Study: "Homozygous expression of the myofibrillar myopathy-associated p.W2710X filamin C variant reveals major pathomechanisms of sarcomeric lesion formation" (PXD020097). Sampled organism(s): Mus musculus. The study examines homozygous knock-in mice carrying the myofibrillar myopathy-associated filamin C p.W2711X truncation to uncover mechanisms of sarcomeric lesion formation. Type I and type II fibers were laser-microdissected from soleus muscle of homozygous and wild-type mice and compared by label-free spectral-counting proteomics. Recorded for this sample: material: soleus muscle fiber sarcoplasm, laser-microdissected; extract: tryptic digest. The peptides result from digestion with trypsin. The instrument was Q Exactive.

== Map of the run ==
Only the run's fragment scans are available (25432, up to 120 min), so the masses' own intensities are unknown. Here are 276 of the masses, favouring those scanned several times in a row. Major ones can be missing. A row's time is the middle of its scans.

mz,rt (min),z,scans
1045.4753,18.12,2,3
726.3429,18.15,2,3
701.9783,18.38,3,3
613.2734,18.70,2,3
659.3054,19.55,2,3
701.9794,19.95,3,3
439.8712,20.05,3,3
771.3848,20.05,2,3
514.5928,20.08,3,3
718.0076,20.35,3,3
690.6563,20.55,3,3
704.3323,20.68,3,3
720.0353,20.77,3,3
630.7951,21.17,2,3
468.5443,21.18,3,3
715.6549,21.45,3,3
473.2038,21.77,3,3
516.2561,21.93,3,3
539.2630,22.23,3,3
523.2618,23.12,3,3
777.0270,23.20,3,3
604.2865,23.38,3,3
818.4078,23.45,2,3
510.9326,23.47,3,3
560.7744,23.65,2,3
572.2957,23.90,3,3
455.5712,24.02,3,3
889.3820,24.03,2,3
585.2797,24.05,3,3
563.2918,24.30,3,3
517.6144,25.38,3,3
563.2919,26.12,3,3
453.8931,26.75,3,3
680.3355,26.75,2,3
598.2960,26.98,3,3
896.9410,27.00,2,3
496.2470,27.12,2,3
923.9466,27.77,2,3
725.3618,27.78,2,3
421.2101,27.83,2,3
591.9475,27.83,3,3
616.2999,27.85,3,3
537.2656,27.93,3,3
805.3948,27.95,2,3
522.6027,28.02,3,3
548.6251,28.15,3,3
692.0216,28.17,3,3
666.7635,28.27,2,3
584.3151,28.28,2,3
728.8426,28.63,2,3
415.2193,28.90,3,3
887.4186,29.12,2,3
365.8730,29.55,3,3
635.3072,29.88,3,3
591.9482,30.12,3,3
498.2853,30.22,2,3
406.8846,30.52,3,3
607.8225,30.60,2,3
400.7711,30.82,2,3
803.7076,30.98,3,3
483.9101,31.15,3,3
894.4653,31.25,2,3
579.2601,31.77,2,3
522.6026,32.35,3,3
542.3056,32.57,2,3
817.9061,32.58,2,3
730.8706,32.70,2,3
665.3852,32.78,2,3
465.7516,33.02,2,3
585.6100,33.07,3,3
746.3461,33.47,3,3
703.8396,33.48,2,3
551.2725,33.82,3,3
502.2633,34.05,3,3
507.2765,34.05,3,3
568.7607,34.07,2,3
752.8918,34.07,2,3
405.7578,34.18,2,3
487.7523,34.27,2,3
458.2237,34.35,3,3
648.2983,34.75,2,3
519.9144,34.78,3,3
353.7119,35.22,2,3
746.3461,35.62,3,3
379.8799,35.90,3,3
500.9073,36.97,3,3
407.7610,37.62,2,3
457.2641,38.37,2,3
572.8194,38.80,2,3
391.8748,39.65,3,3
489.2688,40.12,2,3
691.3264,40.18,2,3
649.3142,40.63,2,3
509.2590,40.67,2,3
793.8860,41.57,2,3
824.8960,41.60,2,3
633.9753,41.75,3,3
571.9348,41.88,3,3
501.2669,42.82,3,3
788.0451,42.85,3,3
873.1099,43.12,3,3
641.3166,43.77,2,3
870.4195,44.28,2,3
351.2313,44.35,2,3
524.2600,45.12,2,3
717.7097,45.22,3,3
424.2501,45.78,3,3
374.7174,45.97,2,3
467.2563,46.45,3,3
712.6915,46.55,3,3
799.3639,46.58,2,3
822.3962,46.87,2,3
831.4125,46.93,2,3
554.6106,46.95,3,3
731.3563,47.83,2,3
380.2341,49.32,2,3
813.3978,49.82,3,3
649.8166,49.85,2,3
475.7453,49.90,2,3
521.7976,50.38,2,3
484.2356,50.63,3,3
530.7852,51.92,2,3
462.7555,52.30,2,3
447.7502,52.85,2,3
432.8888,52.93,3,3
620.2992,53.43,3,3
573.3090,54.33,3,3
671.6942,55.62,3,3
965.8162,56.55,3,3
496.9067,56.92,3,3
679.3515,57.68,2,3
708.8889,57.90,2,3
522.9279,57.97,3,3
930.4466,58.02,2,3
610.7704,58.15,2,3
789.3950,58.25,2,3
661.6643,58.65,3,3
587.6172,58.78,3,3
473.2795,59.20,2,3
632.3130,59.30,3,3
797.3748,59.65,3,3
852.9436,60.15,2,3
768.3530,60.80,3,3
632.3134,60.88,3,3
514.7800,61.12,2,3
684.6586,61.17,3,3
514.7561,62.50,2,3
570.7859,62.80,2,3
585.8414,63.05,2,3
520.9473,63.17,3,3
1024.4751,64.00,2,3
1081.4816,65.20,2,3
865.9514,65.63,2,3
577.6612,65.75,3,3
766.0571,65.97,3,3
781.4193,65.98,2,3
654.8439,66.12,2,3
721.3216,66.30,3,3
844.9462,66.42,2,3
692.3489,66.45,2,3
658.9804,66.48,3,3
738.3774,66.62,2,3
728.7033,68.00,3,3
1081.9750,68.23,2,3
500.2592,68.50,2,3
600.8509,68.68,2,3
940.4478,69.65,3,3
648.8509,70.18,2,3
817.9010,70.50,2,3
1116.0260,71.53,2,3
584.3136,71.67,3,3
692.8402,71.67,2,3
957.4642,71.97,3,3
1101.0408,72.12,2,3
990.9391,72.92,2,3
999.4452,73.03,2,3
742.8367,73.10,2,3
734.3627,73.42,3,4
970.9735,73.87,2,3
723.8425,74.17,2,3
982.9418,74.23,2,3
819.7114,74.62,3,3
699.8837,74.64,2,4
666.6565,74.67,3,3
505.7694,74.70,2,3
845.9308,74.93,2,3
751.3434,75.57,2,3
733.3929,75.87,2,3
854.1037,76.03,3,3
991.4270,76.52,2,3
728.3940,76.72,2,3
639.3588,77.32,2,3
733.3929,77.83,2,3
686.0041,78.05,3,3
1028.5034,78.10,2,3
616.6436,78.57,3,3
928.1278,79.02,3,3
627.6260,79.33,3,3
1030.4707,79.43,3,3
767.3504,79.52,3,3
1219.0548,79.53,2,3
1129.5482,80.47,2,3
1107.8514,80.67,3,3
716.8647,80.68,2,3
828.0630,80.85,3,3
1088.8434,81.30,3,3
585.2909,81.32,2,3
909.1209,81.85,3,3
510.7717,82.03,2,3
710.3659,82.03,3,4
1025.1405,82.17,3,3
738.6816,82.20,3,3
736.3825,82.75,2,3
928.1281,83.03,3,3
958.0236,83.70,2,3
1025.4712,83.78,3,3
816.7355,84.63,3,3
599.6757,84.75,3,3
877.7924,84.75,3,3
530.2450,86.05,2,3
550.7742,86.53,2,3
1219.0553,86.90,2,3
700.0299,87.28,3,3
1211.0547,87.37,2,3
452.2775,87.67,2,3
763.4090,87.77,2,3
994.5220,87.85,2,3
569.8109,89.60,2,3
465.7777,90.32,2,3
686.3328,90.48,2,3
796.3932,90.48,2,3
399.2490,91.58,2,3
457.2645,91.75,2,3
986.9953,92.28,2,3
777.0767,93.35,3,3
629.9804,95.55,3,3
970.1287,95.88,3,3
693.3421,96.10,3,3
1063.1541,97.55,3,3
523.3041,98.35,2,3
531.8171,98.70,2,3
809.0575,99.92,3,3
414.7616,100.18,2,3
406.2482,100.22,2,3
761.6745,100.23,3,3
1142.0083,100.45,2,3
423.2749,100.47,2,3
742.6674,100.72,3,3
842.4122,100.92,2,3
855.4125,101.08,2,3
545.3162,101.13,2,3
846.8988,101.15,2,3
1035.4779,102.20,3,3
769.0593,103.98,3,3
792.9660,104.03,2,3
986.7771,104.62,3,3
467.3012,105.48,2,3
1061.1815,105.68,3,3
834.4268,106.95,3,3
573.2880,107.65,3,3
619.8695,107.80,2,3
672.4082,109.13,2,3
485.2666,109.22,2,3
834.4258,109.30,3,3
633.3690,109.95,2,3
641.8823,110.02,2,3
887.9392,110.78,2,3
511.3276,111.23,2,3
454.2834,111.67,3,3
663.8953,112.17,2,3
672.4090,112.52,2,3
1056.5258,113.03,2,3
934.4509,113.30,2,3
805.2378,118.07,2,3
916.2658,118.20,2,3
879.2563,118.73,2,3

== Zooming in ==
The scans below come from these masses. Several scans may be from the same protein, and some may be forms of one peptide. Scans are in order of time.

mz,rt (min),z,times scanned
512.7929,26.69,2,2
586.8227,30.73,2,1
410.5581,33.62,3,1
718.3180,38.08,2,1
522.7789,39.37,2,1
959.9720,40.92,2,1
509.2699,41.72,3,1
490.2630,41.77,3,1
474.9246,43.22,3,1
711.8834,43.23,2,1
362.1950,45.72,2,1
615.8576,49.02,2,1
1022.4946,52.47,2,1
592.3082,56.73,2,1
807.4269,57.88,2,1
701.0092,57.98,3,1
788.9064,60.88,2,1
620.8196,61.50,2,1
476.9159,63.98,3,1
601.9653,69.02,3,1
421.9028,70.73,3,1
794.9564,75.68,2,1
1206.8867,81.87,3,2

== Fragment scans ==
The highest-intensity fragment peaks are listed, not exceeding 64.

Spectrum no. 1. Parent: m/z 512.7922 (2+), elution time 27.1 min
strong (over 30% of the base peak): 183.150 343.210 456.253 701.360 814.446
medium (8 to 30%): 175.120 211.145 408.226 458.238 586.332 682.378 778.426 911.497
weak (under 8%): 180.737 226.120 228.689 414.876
Hits:
#1 LPLDKDPAR (high)
Source protein: Plectin (Plec, Q9QXS1)
Fragment ions: 343.210: y3, 456.253: y8++, 814.446: y7, 701.360: y6, 183.150: a2, 586.332: y5, 175.120: y1, 911.497: y8, 211.145: b2, 682.378: b6, 458.238: y4

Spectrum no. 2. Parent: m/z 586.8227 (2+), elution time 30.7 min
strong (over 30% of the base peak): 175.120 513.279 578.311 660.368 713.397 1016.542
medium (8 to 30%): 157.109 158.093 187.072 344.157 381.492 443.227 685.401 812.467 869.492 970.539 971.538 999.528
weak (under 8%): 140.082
Hits:
#1 RQLDSIVGER (high)
Source protein: Keratin, type II cytoskeletal 5 (KRT5, P13647, Homo sapiens) (or a close relative), a common contaminant
Fragment ions: 578.311: prec-NH3++, 660.368: y6, 513.279: b4, 175.120: y1, 1016.542: y9, 713.397: b6, 869.492: b8, 158.093: y1-NH3, 157.109: y1-H2O, 685.401: a6, 812.467: b7, 443.227: y4-NH3, 344.157: y3-NH3, 187.072: int(GE)

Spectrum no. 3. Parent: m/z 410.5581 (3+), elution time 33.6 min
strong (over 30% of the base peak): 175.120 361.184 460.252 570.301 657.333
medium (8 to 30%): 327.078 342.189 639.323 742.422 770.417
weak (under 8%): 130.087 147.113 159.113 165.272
Relative to scan 2, this peptide measures about 57.02 Da heavier. Shared peaks include that scan's y1. Shifted by that mass: scan 2's b4 to 570.301, b6 to 770.417.
Hits:
#1 [Carbamidomethyl]-RQLDSIVGER (medium)
Source protein: Keratin, type II cytoskeletal 5 (KRT5, P13647, Homo sapiens) (or a close relative), a common contaminant, if the peptide is right
Fragment ions: 460.252: y4, 657.333: b5, 361.184: y3, 570.301: b4, 175.120: y1, 639.323: b5-H2O, 770.417: b6, 342.189: b2, 742.422: a6

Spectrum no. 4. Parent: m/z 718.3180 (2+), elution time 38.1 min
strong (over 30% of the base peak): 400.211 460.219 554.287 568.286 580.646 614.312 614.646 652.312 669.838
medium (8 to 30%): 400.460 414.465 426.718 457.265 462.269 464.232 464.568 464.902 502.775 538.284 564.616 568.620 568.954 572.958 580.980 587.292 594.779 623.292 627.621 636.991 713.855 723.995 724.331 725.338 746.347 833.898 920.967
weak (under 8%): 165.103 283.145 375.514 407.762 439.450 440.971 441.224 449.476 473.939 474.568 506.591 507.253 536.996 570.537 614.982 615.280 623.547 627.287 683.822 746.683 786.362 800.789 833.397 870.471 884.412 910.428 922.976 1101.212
Hits: unassigned

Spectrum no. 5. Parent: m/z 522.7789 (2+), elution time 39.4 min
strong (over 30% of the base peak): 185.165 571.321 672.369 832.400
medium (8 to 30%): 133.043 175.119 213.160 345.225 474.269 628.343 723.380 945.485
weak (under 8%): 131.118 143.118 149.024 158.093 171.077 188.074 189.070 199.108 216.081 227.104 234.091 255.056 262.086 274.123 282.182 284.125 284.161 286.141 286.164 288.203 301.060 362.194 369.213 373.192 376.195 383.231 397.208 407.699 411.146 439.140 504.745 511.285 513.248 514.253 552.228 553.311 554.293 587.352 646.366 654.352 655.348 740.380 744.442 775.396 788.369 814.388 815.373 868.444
Hits:
#1 VLC[Carbamidomethyl]TPEGIR (high)
Source protein: Myomesin 2 (Myom2, Q14BI5)
Fragment ions: 832.400: y7, 571.321: y5, 185.165: a2, 672.369: y6, 345.225: y3, 175.119: y1, 945.485: y8, 213.160: b2, 133.043: C(cam) immonium, 474.269: y4, 815.373: y7-NH3, 286.164: y5++, 554.293: y5-NH3, 234.091: int(C[Carbamidomethyl]T-CO), 262.086: int(C[Carbamidomethyl]T), 373.192: b3, 288.203: y2, 397.208: int(PEGI), 814.388: y7-H2O, 407.699: y7-H2O++, 284.125: int(PEG), 274.123: int(LC[Carbamidomethyl]), 227.104: int(PE), 199.108: int(TP), 158.093: y1-NH3, 655.348: y6-NH3, 654.352: y6-H2O, 553.311: y5-H2O

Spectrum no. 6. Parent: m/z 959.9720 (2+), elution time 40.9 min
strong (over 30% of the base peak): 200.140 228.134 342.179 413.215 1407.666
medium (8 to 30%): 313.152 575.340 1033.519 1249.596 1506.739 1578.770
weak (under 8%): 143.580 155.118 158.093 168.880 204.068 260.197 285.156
Hits:
#1 [Carbamidomethyl]-AVNAVGTSENSQESEVIK (low)
Source protein: Myomesin 2 (Myom2, Q14BI5), if the peptide is right
Fragment ions: 413.215: b4, 1407.666: y13, 200.140: a2, 342.179: b3, 228.134: b2, 1249.596: y11, 1506.739: y14, 1033.519: y9, 575.340: y5, 285.156: int(VNA), 260.197: y2

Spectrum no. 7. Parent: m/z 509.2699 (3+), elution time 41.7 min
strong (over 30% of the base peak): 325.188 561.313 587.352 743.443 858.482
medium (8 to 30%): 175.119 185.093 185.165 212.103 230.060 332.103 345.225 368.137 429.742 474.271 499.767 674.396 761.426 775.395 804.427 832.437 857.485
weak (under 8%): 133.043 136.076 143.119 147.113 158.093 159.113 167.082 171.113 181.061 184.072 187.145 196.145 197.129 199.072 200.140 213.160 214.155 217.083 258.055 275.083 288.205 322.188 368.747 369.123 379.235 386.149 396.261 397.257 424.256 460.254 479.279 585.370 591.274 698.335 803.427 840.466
Hits:
#1 EDPNLVPSISNK[Carbamidomethyl]R (medium)
Source protein: Cytochrome c oxidase subunit 5B, mitochondrial (Cox5b, P19536), if the peptide is right
Fragment ions: 858.482: y7, 561.313: y4, 325.188: int(PNL), 429.742: y7++, 175.119: y1, 761.426: y6, 674.396: y5, 424.256: int(PNLV), 840.466: y7-H2O, 479.279: y8++, 158.093: y1-NH3, 217.083: a2

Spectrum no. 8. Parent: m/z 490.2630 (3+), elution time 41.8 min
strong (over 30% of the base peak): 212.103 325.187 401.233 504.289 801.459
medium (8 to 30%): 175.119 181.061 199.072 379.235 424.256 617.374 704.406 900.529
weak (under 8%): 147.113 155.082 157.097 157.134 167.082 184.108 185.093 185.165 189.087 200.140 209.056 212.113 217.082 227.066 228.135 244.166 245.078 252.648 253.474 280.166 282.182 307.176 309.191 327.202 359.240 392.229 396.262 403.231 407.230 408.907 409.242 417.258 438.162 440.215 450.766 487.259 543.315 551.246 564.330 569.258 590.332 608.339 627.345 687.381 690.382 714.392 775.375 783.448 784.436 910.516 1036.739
Hits:
#1 EDPNLVPSISNKR (high)
Source protein: Cytochrome c oxidase subunit 5B, mitochondrial (Cox5b, P19536)
Fragment ions: 801.459: y7, 401.233: y7++, 212.103: int(PN), 504.289: y4, 325.187: int(PNL), 704.406: y6, 617.374: y5, 424.256: int(PNLV), 175.119: y1, 900.529: y8, 228.135: int(NL), 200.140: int(NL-CO), 217.082: a2, 409.242: y11+++ M+1, 167.082: int(PS-H2O), 438.162: b4-H2O, 450.766: y8++, 408.907: y11+++, 185.093: int(PS), 784.436: y7-NH3, 327.202: int(NLV), 569.258: b5, 227.066: b2-H2O, 157.097: int(PS-CO), 417.258: y3, 184.108: int(PN-CO), 551.246: b5-H2O, 487.259: y4-NH3, 392.229: y7-H2O++, 783.448: y7-H2O, 608.339: int(PNLVPS), 245.078: b2, 564.330: y10++, 687.381: y6-NH3, 627.345: int(PSISNK), 440.215: int(DPNL), 309.191: y5++, 252.648: y4++

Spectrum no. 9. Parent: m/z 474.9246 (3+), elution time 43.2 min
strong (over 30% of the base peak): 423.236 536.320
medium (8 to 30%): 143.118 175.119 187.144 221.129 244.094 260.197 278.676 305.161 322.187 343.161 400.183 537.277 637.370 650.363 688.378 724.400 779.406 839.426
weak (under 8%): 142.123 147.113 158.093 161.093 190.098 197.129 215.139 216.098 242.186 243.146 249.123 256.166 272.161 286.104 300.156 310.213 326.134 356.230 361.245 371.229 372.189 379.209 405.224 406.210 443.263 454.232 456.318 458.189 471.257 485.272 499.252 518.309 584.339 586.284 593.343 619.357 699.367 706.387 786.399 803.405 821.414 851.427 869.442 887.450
Hits:
#1 IKNEVDSTLTFR (high)
Source protein: Succinate dehydrogenase [ubiquinone] iron-sulfur subunit, mitochondrial (Sdhb, Q9CQA3)
Fragment ions: 423.236: y3, 536.320: y4, 175.119: y1, 322.187: y2, 724.400: y6, 839.426: y7, 637.370: y5, 244.094: int(NE), 187.144: int(TL-CO), 305.161: y2-NH3, 221.129: int(TF-CO), 343.161: int(NEV), 485.272: b4, 699.367: b6, 215.139: int(TL), 518.309: y4-H2O, 619.357: y5-H2O, 406.210: y3-NH3, 242.186: b2, 158.093: y1-NH3, 869.442: b8-H2O, 458.189: int(NEVD), 216.098: int(NE-CO), 786.399: b7, 821.414: y7-H2O, 471.257: int(KNEV), 405.224: y3-H2O, 243.146: int(KN), 706.387: y6-H2O, 249.123: int(TF), 887.450: b8, 372.189: int(KNE), 584.339: b5, 356.230: b3, 197.129: int(TL-H2O)

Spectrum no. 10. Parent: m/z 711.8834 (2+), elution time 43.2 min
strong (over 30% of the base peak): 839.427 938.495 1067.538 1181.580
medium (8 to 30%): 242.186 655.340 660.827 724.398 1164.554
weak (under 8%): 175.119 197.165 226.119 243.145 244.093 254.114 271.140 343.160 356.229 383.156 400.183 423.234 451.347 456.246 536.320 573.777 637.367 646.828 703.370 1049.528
Same neutral mass as scan 9, at another charge and at about the same time. Recurring here: scan 9's b2, b3, y1, y3, y4, y5, y6 and y7.
Hits:
#1 IKNEVDSTLTFR (high)
Source protein: Succinate dehydrogenase [ubiquinone] iron-sulfur subunit, mitochondrial (Sdhb, Q9CQA3)
Fragment ions: 1181.580: y10, 839.427: y7, 938.495: y8, 1067.538: y9, 724.398: y6, 655.340: y11++, 242.186: b2, 1164.554: y10-NH3, 356.229: b3, 637.367: y5, 244.093: int(NE), 175.119: y1, 703.370: prec-NH3++, 646.828: y11-NH3++, 423.234: y3, 343.160: int(NEV), 1049.528: y9-H2O, 536.320: y4, 243.145: int(KN)

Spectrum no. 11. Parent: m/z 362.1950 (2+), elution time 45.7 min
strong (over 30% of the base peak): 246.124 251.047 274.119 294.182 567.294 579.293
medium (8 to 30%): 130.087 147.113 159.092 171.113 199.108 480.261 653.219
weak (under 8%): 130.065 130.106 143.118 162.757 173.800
Hits: no reliable match

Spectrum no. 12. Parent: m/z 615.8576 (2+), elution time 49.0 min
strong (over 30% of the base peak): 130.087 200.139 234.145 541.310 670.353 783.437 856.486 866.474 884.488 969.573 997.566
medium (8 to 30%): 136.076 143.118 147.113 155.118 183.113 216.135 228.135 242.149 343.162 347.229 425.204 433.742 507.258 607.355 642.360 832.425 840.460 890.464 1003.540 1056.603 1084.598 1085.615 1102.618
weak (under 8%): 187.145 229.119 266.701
Hits:
#1 [Carbamidomethyl]-RVLDELTLSK (medium)
Fragment ions: 884.488: b7, 670.353: b5, 541.310: b4, 866.474: b7-H2O, 234.145: y2, 783.437: b6, 969.573: a8, 997.566: b8, 130.087: y1-NH3, 856.486: a7, 147.113: y1, 347.229: y3, 216.135: y2-H2O, 1084.598: b9, 433.742: b7-H2O++, 1056.603: a9, 642.360: a5, 229.119: int(LD)

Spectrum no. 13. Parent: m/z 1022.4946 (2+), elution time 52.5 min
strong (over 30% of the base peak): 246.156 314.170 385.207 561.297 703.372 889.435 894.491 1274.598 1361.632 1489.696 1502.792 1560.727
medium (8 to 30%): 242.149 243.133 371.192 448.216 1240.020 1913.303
Hits:
#1 LEAAVAQSEQQGEAALSDAR (fairly high)
Fragment ions: 1560.727: y15, 1361.632: y13, 246.156: y2, 889.435: y9, 561.297: y5, 703.372: y7, 1274.598: y12, 385.207: b4, 314.170: b3, 1489.696: y14, 448.216: y4, 243.133: b2, 242.149: int(AAV), 371.192: int(EAAV)

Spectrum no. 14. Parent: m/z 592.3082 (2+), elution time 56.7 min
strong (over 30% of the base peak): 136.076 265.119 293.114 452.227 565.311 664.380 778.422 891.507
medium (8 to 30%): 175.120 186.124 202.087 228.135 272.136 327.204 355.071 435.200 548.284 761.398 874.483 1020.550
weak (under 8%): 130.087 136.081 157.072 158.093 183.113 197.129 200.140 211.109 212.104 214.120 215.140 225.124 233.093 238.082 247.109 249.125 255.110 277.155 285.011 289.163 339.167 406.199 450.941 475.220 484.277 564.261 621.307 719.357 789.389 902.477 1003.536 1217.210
Hits:
#1 YEINVLYNR (high)
Source protein: Troponin T, slow skeletal muscle (Tnnt1, O88346)
Fragment ions: 778.422: y6, 891.507: y7, 136.076: Y immonium, 265.119: a2, 565.311: y4, 293.114: b2, 664.380: y5, 452.227: y3, 175.120: y1, 1020.550: y8, 327.204: int(INV), 228.135: int(IN), 272.136: y2-NH3, 435.200: y3-NH3, 761.398: y6-NH3, 186.124: int(NV-CO), 874.483: y7-NH3, 548.284: y4-NH3, 289.163: y2, 277.155: int(LY), 158.093: y1-NH3, 214.120: int(NV), 406.199: b3, 200.140: int(IN-CO)

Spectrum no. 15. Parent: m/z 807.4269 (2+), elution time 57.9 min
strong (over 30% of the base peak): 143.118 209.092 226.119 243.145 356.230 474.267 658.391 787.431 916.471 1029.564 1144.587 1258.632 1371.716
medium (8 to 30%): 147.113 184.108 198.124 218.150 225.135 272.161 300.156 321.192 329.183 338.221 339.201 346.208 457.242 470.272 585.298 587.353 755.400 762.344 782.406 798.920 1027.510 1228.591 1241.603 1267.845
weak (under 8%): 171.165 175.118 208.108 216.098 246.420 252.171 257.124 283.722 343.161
Hits:
#1 NKLNDLEEALQQAK (high)
Source protein: Keratin, type II cytoskeletal 2 epidermal (KRT2, P35908, Homo sapiens) (or a close relative), a common contaminant
Fragment ions: 1258.632: y11, 1371.716: y12, 356.230: b3, 1029.564: y9, 226.119: b2-NH3, 916.471: y8, 1144.587: y10, 243.145: b2, 787.431: y7, 658.391: y6, 474.267: y4, 1027.510: b9, 585.298: b5, 798.920: prec-NH3++, 1241.603: y11-NH3, 338.221: b3-H2O, 587.353: y5, 470.272: b4, 329.183: y3-NH3, 457.242: y4-NH3, 225.135: b2-H2O, 218.150: y2, 147.113: y1, 346.208: y3, 339.201: b3-NH3, 343.161: int(LND), 257.124: int(QQ)

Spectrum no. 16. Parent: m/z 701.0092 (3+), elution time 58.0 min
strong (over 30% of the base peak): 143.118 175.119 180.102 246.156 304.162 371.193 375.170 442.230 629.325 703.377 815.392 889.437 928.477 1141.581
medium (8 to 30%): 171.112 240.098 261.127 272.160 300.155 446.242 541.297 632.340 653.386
Relative to scan 13, the neutral mass is about 57.03 Da heavier. The peaks in common include scan 13's y2, y7 and y9. Shifted by that mass: that scan's b3 to 371.193, b4 to 442.230.
Hits:
#1 [Carbamidomethyl]-LEAAVAQSEQQGEAALSDAR (fairly high)
Fragment ions: 815.392: y8-NH3, 889.437: y9, 246.156: y2, 442.230: b4, 371.193: b3, 143.118: a1, 703.377: y7, 175.119: y1, 541.297: b5, 272.160: a2, 632.340: y6, 300.155: b2, 171.112: b1

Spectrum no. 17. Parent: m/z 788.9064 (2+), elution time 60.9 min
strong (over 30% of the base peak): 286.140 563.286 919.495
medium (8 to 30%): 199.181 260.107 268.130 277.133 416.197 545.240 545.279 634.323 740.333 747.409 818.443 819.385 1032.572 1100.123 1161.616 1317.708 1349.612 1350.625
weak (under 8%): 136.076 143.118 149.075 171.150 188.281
Hits:
#1 MQK[Formyl]EITALAPSTMK (fairly high)
Source protein: Actin, alpha skeletal muscle (Acta1, P68134) (or a close relative)
Fragment ions: 563.286: y5, 919.495: y9, 286.140: int(K[Formyl]E), 634.323: y6, 818.443: y8, 1032.572: y10, 1317.708: y12, 260.107: b2, 416.197: b3, 747.409: y7, 1161.616: y11, 268.130: int(K[Formyl]E-H2O), 545.240: b4, 545.279: y5-H2O

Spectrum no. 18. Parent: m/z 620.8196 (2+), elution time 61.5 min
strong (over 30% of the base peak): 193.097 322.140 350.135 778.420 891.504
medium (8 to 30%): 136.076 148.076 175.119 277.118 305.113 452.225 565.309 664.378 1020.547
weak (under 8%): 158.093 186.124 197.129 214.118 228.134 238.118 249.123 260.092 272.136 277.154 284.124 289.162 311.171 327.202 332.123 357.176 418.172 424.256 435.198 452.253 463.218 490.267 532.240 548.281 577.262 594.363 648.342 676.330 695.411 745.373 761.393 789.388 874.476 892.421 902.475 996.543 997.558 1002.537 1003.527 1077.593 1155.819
Compared with scan 14, this peptide measures about 57.02 Da heavier. Recurring here: that scan's y1, y2, y3, y4, y5, y6, y7 and y8. Moved by the same mass: that scan's b2 to 350.135, b3 to 463.218.
Hits:
#1 [Carbamidomethyl]-YEINVLYNR (fairly high)
Source protein: Troponin T, slow skeletal muscle (Tnnt1, O88346)
Fragment ions: 193.097: a1, 891.504: y7, 778.420: y6, 322.140: a2, 350.135: b2, 565.309: y4, 1020.547: y8, 664.378: y5, 452.225: y3, 136.076: Y immonium, 175.119: y1, 327.202: int(INV), 1002.537: y8-H2O, 761.393: y6-NH3, 272.136: y2-NH3, 228.134: int(IN), 577.262: b4, 1003.527: y8-NH3, 463.218: b3, 435.198: y3-NH3, 289.162: y2, 548.281: y4-NH3, 874.476: y7-NH3, 676.330: b5, 332.123: b2-H2O, 186.124: int(NV-CO), 158.093: y1-NH3, 277.154: int(LY), 357.176: int(EIN), 214.118: int(NV), 490.267: int(NVLY)

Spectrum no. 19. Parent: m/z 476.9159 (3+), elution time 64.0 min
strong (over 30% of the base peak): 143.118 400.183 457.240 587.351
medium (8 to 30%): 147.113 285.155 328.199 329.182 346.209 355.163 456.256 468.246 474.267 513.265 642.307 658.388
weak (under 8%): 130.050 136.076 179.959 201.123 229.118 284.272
Relative to scan 15, this peptide measures about 185.11 Da lighter. Shared peaks include scan 15's y1, y3, y4, y5 and y6. Shifted by that mass: scan 15's b4 to 285.155 (b2 here), b5 to 400.183 (b3 here).
Hits:
#1 [Carbamidomethyl]-LNDLEEALQQAK (medium)
Source protein: Keratin, type II cytoskeletal 2 epidermal (KRT2, P35908, Homo sapiens) (or a close relative), a common contaminant, if the peptide is right
Fragment ions: 400.183: b3, 457.240: y4-NH3, 587.351: y5, 143.118: a1, 513.265: b4, 658.388: y6, 456.256: y4-H2O, 329.182: y3-NH3, 474.267: y4, 328.199: y3-H2O, 642.307: b5, 346.209: y3, 285.155: b2, 147.113: y1, 229.118: int(DL), 201.123: y2-NH3

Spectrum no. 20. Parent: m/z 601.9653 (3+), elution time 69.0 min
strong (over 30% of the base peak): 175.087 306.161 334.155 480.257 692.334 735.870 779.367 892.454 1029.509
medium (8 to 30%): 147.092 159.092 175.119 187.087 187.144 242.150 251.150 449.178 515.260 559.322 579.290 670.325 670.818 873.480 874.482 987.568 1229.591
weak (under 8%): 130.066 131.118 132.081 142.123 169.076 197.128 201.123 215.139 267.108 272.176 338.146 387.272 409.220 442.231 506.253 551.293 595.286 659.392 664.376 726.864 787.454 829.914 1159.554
Hits:
#1 FWLQAEHLSPDASFR (high)
Source protein: Myomesin 2 (Myom2, Q14BI5)
Fragment ions: 779.367: y7, 892.454: y8, 692.334: y6, 306.161: a2, 480.257: y4, 1029.509: y9, 334.155: b2, 735.870: y13++, 670.818: y12-NH3++, 159.092: W immonium, 1229.591: y11, 251.150: int(HL), 515.260: y9++, 175.119: y1, 670.325: y12-H2O++, 242.150: int(LQ), 338.146: int(AEH), 409.220: y3, 506.253: y9-H2O++, 726.864: y13-H2O++, 595.286: y5, 267.108: int(EH), 442.231: int(LQAE), 201.123: int(LS)

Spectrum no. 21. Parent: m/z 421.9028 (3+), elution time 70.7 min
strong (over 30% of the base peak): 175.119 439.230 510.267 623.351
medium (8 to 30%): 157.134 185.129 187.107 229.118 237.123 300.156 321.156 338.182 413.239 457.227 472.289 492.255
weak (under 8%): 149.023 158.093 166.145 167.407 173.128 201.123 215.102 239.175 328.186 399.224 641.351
Hits:
#1 LALDVEIATYR (fairly high)
#2 LGLDIEIATYR (very low)
Source protein: Keratin, type II cytoskeletal 2 epidermal (KRT2, P35908, Homo sapiens) (or a close relative), a common contaminant
Fragment ions (first sequence): 510.267: y4, 439.230: y3, 175.119: y1, 623.351: y5, 185.129: b2, 157.134: a2, 492.255: y4-H2O, 457.227: int(LDVE), 338.182: y2, 300.156: int(ALD), 187.107: int(DV-CO), 413.239: b4, 321.156: y2-NH3, 229.118: int(LD), 215.102: int(DV), 328.186: int(LDV), 641.351: b6, 399.224: int(ALDV), 158.093: y1-NH3, 201.123: int(LD-CO)

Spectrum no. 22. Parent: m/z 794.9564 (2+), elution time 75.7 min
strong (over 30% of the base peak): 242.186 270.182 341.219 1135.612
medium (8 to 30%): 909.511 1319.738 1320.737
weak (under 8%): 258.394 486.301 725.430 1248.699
Hits:
#1 IVGALLHFGNMK[Methyl]FK (very low)
Source protein: Myosin-7B (Myh7b, A2AQP0), if the peptide is right
Fragment ions: 1135.612: y9, 341.219: b4, 270.182: b3, 242.186: a3, 1320.737: y11 M+1, 1319.738: y11, 1248.699: y10

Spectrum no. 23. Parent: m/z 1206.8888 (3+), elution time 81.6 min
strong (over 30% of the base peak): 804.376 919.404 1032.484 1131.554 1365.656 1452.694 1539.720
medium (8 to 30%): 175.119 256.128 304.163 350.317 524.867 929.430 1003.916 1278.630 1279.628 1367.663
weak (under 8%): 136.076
Hits:
#1 NPDKEDLGTYSVSVSDTDGVSSSFVLDEEELER (low)
#2 NPDKEDIGTYSVSVSDTDGVSSSFVLDEEELER (low)
Source protein: Myomesin 2 (Myom2, Q14BI5)
Fragment ions (first sequence): 1539.720: y13, 1032.484: y8, 919.404: y7, 1131.554: y9, 1452.694: y12, 804.376: y6, 1365.656: y11, 1279.628: y10 M+1, 1278.630: y10, 304.163: y2, 175.119: y1, 136.076: Y immonium

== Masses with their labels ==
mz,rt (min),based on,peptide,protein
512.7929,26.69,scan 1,LPLDKDPAR,Plec
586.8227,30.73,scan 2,RQLDSIVGER,"KRT5 of Homo sapiens (or a close relative), a contaminant"
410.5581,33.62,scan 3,[Carbamidomethyl]-RQLDSIVGER (uncertain),"KRT5 of Homo sapiens (or a close relative), a contaminant, if the peptide is right"
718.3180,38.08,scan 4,unlabelled,-
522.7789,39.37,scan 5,VLC[Carbamidomethyl]TPEGIR,Myom2
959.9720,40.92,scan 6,[Carbamidomethyl]-AVNAVGTSENSQESEVIK (only a guess),"Myom2, if the peptide is right"
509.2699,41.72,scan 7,EDPNLVPSISNK[Carbamidomethyl]R (uncertain),"Cox5b, if the peptide is right"
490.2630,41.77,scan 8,EDPNLVPSISNKR,Cox5b
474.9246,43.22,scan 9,IKNEVDSTLTFR,Sdhb
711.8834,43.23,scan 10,IKNEVDSTLTFR,Sdhb
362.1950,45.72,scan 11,unlabelled,-
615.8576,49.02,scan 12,[Carbamidomethyl]-RVLDELTLSK (uncertain),-
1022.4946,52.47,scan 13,LEAAVAQSEQQGEAALSDAR,-
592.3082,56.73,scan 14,YEINVLYNR,Tnnt1
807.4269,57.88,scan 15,NKLNDLEEALQQAK,"KRT2 of Homo sapiens (or a close relative), a contaminant"
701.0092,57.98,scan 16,[Carbamidomethyl]-LEAAVAQSEQQGEAALSDAR,-
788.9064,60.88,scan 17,MQK[Formyl]EITALAPSTMK,Acta1 (or a close relative)
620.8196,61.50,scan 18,[Carbamidomethyl]-YEINVLYNR,Tnnt1
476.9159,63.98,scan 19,[Carbamidomethyl]-LNDLEEALQQAK (uncertain),"KRT2 of Homo sapiens (or a close relative), a contaminant, if the peptide is right"
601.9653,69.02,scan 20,FWLQAEHLSPDASFR,Myom2
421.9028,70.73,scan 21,LALDVEIATYR,"KRT2 of Homo sapiens (or a close relative), a contaminant"
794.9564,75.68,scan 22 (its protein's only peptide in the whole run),IVGALLHFGNMK[Methyl]FK (only a guess),"Myh7b, if the peptide is right (rests on one peptide)"
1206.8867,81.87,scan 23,NPDKEDLGTYSVSVSDTDGVSSSFVLDEEELER (I or L uncertain),Myom2

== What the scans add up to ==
- Scans 5, 20 and 23: 3 peptides of Myomesin 2 (Myom2, Q14BI5). These scans cover residues 971-1003, 1034-1048 and 1240-1248 of its 1463 residues. Scan 6 may belong here too.
- Scans 15 and 21: 2 peptides of Keratin, type II cytoskeletal 2 epidermal (KRT2, P35908, Homo sapiens), a common contaminant. These scans cover residues 440-453 and 471-481 of its 639 residues. 1 of the peptides could also come from a close relative. Scan 19 may belong here too.